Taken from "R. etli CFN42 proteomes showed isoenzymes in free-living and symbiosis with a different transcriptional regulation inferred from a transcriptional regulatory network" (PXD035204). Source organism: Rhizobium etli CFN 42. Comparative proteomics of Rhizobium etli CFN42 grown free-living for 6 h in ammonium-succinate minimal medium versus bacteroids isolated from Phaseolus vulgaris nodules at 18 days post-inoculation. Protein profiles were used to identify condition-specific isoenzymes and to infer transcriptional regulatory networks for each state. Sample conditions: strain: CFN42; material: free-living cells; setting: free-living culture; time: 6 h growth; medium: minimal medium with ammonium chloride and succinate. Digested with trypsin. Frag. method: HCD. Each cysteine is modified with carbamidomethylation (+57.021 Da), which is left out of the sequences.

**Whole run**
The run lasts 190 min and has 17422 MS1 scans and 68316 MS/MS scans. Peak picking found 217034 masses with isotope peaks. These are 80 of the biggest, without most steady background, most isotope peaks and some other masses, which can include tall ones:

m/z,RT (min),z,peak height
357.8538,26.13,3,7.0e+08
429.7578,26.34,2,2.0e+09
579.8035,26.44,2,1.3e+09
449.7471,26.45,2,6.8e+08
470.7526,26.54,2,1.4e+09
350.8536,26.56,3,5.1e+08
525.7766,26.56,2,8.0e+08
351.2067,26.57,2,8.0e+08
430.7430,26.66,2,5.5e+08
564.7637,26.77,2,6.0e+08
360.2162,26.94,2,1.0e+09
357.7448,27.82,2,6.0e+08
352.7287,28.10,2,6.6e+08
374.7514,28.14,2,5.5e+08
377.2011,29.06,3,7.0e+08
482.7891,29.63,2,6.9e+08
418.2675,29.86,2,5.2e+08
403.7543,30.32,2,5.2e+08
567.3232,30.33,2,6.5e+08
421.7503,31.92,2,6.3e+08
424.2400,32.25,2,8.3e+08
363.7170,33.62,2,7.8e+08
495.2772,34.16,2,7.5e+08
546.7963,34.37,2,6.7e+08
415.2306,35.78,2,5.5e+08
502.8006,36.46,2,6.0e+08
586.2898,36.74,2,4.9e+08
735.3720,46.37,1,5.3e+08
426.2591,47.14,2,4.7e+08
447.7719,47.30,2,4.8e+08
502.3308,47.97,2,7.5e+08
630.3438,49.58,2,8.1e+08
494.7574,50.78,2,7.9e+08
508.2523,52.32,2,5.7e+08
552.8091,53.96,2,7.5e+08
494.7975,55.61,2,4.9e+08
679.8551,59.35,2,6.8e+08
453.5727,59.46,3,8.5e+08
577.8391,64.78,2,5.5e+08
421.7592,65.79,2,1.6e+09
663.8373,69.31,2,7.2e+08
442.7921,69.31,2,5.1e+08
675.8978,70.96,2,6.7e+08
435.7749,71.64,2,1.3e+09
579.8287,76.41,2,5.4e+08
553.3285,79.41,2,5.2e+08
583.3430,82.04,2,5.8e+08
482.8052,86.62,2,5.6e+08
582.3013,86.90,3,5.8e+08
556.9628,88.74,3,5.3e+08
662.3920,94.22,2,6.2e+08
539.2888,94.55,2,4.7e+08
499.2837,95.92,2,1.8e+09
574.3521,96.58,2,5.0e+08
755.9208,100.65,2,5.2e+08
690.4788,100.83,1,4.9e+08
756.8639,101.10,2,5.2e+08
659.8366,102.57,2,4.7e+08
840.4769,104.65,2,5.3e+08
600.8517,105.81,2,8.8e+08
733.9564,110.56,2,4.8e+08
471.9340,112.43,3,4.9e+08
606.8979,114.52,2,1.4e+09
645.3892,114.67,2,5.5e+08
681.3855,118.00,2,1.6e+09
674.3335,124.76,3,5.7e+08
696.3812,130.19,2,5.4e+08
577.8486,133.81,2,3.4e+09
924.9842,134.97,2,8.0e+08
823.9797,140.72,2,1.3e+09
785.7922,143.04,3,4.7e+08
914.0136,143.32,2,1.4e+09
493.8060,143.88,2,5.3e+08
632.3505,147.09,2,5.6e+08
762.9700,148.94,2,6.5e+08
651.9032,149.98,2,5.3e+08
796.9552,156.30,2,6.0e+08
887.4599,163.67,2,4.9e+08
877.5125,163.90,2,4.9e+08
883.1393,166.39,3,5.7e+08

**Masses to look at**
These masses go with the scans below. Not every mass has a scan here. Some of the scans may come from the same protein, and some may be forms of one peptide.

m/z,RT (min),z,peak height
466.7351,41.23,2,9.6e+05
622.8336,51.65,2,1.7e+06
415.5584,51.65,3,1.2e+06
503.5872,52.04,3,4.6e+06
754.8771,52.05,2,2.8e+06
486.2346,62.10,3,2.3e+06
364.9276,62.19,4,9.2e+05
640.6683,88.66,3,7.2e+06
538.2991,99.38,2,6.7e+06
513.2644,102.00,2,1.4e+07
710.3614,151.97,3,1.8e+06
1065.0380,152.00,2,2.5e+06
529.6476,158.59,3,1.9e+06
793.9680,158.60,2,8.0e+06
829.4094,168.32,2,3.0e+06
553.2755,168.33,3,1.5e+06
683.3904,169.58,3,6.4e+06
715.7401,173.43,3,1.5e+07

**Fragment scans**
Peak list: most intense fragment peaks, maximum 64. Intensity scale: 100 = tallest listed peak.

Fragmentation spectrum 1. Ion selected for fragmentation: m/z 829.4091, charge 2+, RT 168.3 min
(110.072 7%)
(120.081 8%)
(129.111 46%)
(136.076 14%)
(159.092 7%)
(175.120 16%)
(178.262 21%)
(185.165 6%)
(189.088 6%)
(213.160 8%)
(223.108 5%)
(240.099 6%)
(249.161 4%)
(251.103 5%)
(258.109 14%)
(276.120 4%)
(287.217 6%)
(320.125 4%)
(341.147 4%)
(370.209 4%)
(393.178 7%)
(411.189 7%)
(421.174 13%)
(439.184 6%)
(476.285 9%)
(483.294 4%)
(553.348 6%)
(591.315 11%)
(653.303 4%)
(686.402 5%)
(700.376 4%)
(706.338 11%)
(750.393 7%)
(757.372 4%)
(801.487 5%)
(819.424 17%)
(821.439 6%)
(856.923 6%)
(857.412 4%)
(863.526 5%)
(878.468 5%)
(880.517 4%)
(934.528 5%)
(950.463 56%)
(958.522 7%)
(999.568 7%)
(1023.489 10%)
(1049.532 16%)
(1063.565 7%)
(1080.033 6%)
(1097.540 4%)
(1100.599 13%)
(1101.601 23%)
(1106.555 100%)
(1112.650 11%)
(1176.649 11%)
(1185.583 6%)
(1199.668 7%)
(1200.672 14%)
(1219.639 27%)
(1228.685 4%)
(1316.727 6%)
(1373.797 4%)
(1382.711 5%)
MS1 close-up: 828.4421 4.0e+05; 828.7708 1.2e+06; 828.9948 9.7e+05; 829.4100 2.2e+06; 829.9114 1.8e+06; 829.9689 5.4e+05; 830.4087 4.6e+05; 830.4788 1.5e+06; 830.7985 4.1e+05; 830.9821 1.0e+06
Best hit: TSSYIGVMIDDLTSR 99%
Source protein: tRNA uridine 5-carboxymethylaminomethyl modification enzyme MnmG (mnmG, Q2K2S1)
What each peak is: 1106.555 (y10); 950.463 (y8); 1219.639 (y11); 819.424 (y7); 1049.532 (y9); 175.120 (y1); 258.109 (b3-H2O); 136.076 (imm Y); 421.174 (b4-H2O); 706.338 (y6); 591.315 (y5); 476.285 (y4); 411.189 (a4); 189.088 (b2); 439.184 (b4); 223.108 (internal SY-CO); 1382.711 (y12); 251.103 (internal SY); 276.120 (b3)

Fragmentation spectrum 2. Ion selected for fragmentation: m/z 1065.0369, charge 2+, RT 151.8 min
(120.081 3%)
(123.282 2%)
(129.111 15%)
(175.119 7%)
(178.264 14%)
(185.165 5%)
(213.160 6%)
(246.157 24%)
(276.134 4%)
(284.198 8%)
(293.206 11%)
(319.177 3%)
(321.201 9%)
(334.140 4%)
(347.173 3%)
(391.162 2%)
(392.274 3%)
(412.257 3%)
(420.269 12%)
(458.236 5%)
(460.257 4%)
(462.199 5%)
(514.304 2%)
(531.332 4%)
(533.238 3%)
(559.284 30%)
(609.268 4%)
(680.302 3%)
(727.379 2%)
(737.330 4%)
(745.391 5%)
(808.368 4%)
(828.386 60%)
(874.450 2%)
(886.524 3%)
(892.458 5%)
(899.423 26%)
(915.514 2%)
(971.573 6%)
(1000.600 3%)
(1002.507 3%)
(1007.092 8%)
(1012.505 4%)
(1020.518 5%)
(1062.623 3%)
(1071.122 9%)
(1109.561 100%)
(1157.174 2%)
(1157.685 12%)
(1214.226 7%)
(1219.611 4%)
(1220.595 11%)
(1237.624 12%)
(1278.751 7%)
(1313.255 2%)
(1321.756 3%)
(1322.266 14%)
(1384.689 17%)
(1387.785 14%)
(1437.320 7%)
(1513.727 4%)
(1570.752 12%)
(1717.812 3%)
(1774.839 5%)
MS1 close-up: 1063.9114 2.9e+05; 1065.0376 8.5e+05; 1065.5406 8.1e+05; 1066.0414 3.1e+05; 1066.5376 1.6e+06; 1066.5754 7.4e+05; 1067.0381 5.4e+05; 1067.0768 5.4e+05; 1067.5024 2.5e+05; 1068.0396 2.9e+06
Best hit: LVAAGFGEFQPIAPGDTPDAR 99%
Source protein: Probable outer membrane protein (RHE_CH03512, Q2K4G8)
What each peak is: 1109.561 (y11); 828.386 (y8); 559.284 (y5); 899.423 (y9); 246.157 (y2); 1384.689 (y13); 1570.752 (y15); 1237.624 (y12); 1220.595 (y12-NH3); 284.198 (b3); 175.119 (y1); 213.160 (b2); 458.236 (y4); 745.391 (b8); 185.165 (a2); 462.199 (internal GEFQ); 1020.518 (b10); 892.458 (b9); 1774.839 (y17); 334.140 (internal FGE); 1513.727 (y14); 1012.505 (y10); 1219.611 (y12-H2O); 276.134 (internal FQ); 1717.812 (y16); 1002.507 (b10-H2O); 347.173 (internal AAGF); 120.081 (imm F); 412.257 (b5); 391.162 (internal GFGE); 727.379 (b8-H2O); 874.450 (b9-H2O)

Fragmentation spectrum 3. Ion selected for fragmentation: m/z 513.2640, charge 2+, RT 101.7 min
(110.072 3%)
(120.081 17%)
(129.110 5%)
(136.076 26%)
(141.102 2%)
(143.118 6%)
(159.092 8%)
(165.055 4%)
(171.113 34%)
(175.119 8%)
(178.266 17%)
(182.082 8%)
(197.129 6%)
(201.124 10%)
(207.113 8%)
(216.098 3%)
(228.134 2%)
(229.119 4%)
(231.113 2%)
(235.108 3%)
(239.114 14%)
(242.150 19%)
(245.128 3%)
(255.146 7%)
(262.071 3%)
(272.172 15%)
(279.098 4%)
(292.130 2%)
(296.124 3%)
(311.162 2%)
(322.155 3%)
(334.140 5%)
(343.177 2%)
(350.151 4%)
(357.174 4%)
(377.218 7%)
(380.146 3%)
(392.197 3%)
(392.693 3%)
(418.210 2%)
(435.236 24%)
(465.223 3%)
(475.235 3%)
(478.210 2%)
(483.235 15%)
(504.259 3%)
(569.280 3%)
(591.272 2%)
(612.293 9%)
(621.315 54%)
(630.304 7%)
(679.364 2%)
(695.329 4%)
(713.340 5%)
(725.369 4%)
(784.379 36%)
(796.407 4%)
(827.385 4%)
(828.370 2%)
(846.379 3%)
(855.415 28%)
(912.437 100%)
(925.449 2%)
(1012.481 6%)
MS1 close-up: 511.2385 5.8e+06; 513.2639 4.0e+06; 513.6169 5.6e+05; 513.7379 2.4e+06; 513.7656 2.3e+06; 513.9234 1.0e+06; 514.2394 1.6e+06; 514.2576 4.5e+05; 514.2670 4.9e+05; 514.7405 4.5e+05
Best hit: IGAYWYPR 99%
Source protein: NADPH-dependent 7-cyano-7-deazaguanine reductase (queF, Q2K5P8)
What each peak is: 912.437 (y7); 621.315 (y4); 784.379 (y5); 171.113 (b2); 855.415 (y6); 136.076 (imm Y); 435.236 (y3); 242.150 (b3); 272.172 (y2); 175.119 (y1); 207.113 (internal AY-CO); 159.092 (imm W); 255.146 (y2-NH3); 143.118 (a2); 350.151 (internal YW); 322.155 (internal YW-CO); 235.108 (internal AY); 392.693 (y5(2+)); 504.259 (precursor-H2O(2+)); 418.210 (y3-NH3); 292.130 (internal GAY); 311.162 (y4(2+)); 478.210 (internal GAYW)

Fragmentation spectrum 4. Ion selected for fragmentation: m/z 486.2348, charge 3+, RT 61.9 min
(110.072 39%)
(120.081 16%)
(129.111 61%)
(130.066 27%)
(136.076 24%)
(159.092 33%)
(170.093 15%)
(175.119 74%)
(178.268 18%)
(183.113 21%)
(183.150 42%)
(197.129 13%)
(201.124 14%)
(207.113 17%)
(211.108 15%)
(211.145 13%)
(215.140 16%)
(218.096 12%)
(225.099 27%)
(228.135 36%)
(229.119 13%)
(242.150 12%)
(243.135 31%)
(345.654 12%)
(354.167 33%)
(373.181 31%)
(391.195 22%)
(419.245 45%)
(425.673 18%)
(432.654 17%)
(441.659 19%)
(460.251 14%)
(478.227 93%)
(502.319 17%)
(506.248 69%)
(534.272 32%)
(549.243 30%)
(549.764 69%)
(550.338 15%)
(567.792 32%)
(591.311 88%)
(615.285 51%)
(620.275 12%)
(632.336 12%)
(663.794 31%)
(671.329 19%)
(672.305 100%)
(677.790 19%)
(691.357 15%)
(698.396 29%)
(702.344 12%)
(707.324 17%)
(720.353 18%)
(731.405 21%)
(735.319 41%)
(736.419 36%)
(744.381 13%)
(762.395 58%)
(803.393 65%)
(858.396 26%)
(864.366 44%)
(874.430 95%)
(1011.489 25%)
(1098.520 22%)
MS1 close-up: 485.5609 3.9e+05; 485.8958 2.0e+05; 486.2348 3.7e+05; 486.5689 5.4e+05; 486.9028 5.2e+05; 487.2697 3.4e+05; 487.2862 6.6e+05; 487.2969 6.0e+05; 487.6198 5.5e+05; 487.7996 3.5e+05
Best hit: YRDNWELSSER isolated at M+2 90%
Source protein: Probable outer membrane protein (RHE_CH03512, Q2K4G8)
What each peak is: 478.227 (y4); 591.311 (y5); 175.119 (y1); 864.366 (b6); 735.319 (b5); 159.092 (imm W); 373.181 (y3-H2O); 549.243 (b4); 136.076 (imm Y); 391.195 (y3); 720.353 (y6); 707.324 (a5); 702.344 (y6-H2O)

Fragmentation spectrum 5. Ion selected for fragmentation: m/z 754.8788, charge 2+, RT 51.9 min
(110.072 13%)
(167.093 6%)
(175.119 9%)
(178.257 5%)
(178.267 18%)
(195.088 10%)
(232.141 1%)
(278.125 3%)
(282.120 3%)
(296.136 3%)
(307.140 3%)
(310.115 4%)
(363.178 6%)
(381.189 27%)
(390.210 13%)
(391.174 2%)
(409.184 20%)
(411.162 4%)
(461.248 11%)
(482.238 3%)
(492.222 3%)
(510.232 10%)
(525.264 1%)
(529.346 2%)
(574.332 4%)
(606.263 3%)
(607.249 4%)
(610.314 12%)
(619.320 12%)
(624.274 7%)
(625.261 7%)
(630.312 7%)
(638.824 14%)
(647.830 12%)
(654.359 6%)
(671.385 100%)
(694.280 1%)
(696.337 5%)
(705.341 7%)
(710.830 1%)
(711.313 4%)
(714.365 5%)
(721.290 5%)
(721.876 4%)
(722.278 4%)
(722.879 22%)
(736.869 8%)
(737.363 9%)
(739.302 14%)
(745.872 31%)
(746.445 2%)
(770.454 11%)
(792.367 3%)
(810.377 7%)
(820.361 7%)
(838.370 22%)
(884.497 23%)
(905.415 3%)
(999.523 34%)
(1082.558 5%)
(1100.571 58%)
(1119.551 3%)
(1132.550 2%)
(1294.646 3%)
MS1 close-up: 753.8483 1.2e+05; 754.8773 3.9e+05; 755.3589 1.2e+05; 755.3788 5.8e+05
Best hit: VDGHTDNVPLAGTGR 99%
Source protein: Probable outer membrane protein (RHE_CH03512, Q2K4G8)
What each peak is: 671.385 (y7); 1100.571 (y11); 999.523 (y10); 745.872 (precursor-H2O(2+)); 381.189 (a4); 884.497 (y9); 838.370 (b8); 409.184 (b4); 739.302 (b7); 638.824 (y13-H2O(2+)); 110.072 (imm H); 390.210 (y4); 619.320 (y12(2+)); 610.314 (y12-H2O(2+)); 647.830 (y13(2+)); 461.248 (y5); 770.454 (y8); 510.232 (b5); 195.088 (internal GH); 175.119 (y1); 820.361 (b8-H2O); 630.312 (b13-H2O(2+)); 625.261 (b6); 810.377 (a8); 705.341 (y14(2+)); 167.093 (internal GH-CO); 654.359 (y7-NH3); 696.337 (y14-H2O(2+)); 721.290 (b7-H2O); 1082.558 (y11-H2O); 411.162 (internal DGHT); 722.278 (b7-NH3); 310.115 (internal DGH); 574.332 (y6); 607.249 (b6-H2O); 492.222 (b5-H2O); 482.238 (a5); 1294.646 (y13); 1119.551 (b11); 296.136 (internal GHT); 278.125 (internal GHT-H2O); 391.174 (b4-H2O); 232.141 (y2)

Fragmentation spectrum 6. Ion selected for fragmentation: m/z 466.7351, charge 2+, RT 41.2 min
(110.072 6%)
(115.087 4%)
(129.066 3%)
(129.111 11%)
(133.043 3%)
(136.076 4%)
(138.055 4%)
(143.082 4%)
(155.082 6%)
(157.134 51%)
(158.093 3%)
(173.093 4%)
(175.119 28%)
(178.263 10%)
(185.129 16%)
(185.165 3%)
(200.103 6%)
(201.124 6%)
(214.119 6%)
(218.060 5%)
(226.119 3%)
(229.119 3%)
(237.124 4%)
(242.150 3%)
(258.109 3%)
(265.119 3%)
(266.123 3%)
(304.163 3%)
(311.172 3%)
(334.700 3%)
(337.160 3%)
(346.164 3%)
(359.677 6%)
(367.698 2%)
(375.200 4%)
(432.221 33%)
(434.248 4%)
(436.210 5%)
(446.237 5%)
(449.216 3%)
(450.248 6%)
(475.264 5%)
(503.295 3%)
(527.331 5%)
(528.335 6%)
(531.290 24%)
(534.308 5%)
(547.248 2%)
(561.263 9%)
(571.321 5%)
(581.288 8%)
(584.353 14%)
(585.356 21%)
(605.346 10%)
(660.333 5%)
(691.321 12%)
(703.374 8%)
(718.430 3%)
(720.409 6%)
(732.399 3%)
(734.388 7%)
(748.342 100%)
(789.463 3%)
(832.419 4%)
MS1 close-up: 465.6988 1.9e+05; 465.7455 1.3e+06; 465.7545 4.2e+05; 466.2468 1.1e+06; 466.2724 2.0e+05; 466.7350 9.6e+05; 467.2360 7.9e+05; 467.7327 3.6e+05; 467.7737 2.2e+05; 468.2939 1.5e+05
Best hit: ALGCVGAER 99%
Source protein: tRNA uridine 5-carboxymethylaminomethyl modification enzyme MnmG (mnmG, Q2K2S1)
What each peak is: 748.342 (y7); 157.134 (a2); 432.221 (y4); 175.119 (y1); 531.290 (y5); 185.129 (b2); 691.321 (y6); 218.060 (internal GC); 375.200 (y3); 158.093 (y1-NH3); 242.150 (b3); 337.160 (y6-H2O(2+)); 346.164 (y6(2+)); 133.043 (imm C(cam)); 304.163 (y2); 258.109 (internal GAE); 129.066 (internal GA)

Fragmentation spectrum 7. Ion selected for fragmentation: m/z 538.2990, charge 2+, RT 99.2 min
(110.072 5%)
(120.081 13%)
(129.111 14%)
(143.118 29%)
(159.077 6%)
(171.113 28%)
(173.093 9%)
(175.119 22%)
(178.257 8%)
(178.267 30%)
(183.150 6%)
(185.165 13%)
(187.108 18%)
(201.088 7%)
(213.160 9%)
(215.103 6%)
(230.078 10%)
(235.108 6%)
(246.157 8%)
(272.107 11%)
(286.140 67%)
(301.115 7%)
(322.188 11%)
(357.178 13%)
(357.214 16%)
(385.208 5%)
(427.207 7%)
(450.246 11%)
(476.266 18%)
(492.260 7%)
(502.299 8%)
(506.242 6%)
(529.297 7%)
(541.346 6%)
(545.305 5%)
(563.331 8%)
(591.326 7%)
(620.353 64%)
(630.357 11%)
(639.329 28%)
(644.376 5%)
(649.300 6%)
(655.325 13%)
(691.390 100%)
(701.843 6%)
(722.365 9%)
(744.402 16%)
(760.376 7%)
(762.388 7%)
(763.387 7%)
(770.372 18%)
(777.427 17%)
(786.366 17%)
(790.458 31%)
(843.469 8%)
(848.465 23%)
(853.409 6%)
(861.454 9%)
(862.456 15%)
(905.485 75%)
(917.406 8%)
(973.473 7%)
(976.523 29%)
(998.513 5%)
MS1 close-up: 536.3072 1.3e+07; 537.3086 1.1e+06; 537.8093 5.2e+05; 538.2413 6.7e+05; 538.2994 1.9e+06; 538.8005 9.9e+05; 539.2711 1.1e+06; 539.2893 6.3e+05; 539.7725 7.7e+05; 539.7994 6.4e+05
Best hit: VADVAGIQFR 99%
Source protein: tRNA uridine 5-carboxymethylaminomethyl modification enzyme MnmG (mnmG, Q2K2S1)
What each peak is: 691.390 (y6); 905.485 (y8); 286.140 (b3); 620.353 (y5); 790.458 (y7); 976.523 (y9); 143.118 (a2); 171.113 (b2); 175.119 (y1); 187.108 (internal DV-CO); 357.214 (a4); 120.081 (imm F); 357.178 (internal ADVA); 322.188 (y2); 450.246 (y3); 563.331 (y4); 529.297 (precursor-H2O(2+)); 215.103 (internal DV); 385.208 (b4)
Probable second peptide in the scan: NDAFQDLVR [z=2] - 230.078 (b2); 301.115 (b3); 502.299 (y4); 630.357 (y5); 777.427 (y6); 848.465 (y7)

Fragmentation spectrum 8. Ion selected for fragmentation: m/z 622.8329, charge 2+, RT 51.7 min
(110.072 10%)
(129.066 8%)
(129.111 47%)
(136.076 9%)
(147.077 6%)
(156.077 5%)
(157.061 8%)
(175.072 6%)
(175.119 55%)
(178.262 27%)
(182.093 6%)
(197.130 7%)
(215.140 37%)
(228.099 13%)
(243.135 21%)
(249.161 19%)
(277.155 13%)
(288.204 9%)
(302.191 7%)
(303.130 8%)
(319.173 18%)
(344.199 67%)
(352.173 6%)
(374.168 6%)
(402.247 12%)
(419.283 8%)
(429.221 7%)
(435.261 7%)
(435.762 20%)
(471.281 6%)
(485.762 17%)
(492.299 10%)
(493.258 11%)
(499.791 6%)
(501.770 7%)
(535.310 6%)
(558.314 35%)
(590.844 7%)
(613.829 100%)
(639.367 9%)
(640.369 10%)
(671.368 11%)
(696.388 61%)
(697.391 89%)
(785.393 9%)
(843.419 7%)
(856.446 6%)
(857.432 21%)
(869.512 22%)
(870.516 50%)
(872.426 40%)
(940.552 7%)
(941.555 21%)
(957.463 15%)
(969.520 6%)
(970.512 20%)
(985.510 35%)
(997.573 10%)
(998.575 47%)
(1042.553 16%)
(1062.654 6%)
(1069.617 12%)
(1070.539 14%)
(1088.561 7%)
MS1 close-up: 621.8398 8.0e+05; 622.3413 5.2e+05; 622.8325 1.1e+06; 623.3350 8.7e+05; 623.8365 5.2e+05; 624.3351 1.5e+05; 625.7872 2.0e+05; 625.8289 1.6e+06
Best hit: EILSDRENIR 99%
Source protein: Probable outer membrane protein (RHE_CH03512, Q2K4G8)
What each peak is: 613.829 (precursor-H2O(2+)); 344.199 (y5(2+)); 175.119 (y1); 872.426 (y7-NH3); 215.140 (a2); 558.314 (y9(2+)); 985.510 (y8-NH3); 243.135 (b2); 957.463 (b8); 402.247 (y3); 493.258 (y8-NH3(2+)); 785.393 (y6-NH3); 288.204 (y2); 501.770 (y8(2+)); 843.419 (b7)

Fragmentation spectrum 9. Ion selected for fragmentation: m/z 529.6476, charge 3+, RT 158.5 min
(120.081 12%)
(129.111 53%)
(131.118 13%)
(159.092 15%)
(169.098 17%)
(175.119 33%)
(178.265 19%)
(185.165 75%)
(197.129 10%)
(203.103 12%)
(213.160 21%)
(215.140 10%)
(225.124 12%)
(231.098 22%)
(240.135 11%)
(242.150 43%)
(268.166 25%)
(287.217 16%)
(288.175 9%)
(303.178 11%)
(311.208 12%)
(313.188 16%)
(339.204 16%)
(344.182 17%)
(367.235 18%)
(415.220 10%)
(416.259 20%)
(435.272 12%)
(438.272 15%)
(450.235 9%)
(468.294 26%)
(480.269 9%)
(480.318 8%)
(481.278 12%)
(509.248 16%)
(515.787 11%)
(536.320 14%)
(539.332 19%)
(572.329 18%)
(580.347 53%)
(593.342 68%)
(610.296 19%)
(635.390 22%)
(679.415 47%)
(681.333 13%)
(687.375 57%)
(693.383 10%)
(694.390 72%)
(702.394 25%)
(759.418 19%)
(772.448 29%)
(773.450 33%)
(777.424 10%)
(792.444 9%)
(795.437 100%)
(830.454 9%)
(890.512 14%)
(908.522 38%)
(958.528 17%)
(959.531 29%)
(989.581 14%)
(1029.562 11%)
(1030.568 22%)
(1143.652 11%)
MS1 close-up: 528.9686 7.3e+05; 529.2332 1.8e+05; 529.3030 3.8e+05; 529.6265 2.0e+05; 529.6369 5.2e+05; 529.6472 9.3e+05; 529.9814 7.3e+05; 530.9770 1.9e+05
Best hit: LQAPAVVLTTGTFLR 99%
Source protein: tRNA uridine 5-carboxymethylaminomethyl modification enzyme MnmG (mnmG, Q2K2S1)
What each peak is: 795.437 (y7); 694.390 (y6); 593.342 (y5); 580.347 (b6); 679.415 (b7); 242.150 (b2); 908.522 (y8); 175.119 (y1); 268.166 (internal PAV); 367.235 (internal PAVV); 313.188 (b3); 339.204 (internal APAV); 890.512 (y8-H2O); 536.320 (y4); 989.581 (y9-H2O); 120.081 (imm F); 435.272 (y3); 225.124 (b2-NH3); 481.278 (b5); 240.135 (internal APA); 777.424 (y7-H2O); 480.318 (internal PAVVL)
Probable second peptide in the scan: VITELAWHSLFIR [z=3] - 213.160 (b2); 635.390 (y5); 772.448 (y6); 958.528 (y7); 1029.562 (y8)

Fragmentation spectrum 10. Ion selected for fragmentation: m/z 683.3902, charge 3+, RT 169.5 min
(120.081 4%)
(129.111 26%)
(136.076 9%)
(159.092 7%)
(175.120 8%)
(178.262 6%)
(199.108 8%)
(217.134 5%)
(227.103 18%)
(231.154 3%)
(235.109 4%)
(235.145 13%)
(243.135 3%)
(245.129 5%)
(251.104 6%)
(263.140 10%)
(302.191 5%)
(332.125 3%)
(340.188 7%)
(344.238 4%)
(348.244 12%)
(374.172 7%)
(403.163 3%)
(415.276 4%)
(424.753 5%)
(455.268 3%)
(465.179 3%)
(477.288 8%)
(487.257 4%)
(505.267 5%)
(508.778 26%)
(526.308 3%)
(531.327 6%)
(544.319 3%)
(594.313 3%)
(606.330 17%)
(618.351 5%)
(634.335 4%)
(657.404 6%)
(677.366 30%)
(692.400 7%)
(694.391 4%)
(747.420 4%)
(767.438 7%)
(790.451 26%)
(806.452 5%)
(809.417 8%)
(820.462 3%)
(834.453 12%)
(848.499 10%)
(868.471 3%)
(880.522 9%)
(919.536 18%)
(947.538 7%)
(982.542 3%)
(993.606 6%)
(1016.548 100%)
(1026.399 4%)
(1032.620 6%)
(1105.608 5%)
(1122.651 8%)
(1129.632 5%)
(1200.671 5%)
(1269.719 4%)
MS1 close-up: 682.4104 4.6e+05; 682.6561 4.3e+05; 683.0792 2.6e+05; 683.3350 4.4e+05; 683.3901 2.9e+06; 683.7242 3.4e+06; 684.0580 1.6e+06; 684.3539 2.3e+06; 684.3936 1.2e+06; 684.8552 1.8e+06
Best hit: unidentified
Seems to contain ions of: DFSALSLMISQR [z=2] - 175.120 (y1); 634.335 (y5); 747.420 (y6); 834.453 (y7); 947.538 (y8); 1105.608 (y10)

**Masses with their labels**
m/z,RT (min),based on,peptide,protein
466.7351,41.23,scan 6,ALGCVGAER,mnmG
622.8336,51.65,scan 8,EILSDRENIR,Probable outer membrane protein (Q2K4G8)
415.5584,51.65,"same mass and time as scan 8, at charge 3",EILSDRENIR,Probable outer membrane protein (Q2K4G8)
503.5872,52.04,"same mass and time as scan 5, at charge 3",VDGHTDNVPLAGTGR,Probable outer membrane protein (Q2K4G8)
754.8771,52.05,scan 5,VDGHTDNVPLAGTGR,Probable outer membrane protein (Q2K4G8)
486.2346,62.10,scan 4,YRDNWELSSER isolated at M+2,Probable outer membrane protein (Q2K4G8)
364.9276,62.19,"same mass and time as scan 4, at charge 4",YRDNWELSSER isolated at M+2,Probable outer membrane protein (Q2K4G8)
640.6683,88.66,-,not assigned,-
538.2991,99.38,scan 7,VADVAGIQFR,mnmG
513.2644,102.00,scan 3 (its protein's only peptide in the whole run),IGAYWYPR,queF (rests on one peptide)
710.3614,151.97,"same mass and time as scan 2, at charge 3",LVAAGFGEFQPIAPGDTPDAR,Probable outer membrane protein (Q2K4G8)
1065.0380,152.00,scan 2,LVAAGFGEFQPIAPGDTPDAR,Probable outer membrane protein (Q2K4G8)
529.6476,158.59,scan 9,LQAPAVVLTTGTFLR,mnmG
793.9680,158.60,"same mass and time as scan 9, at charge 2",LQAPAVVLTTGTFLR,mnmG
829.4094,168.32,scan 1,TSSYIGVMIDDLTSR,mnmG
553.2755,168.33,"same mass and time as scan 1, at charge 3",TSSYIGVMIDDLTSR,mnmG
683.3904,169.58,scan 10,not assigned,-
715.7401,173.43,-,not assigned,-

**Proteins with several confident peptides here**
- Scans 1, 6, 7 and 9: 4 peptides of tRNA uridine 5-carboxymethylaminomethyl modification enzyme MnmG (mnmG, Q2K2S1). These scans cover residues 72-81, 145-159, 404-418 and 452-460 of its 632 residues.
- Scans 2, 4, 5 and 8: 4 peptides of Probable outer membrane protein (RHE_CH03512, Q2K4G8). These scans cover residues 205-214, 267-292 and 310-330 of its 343 residues.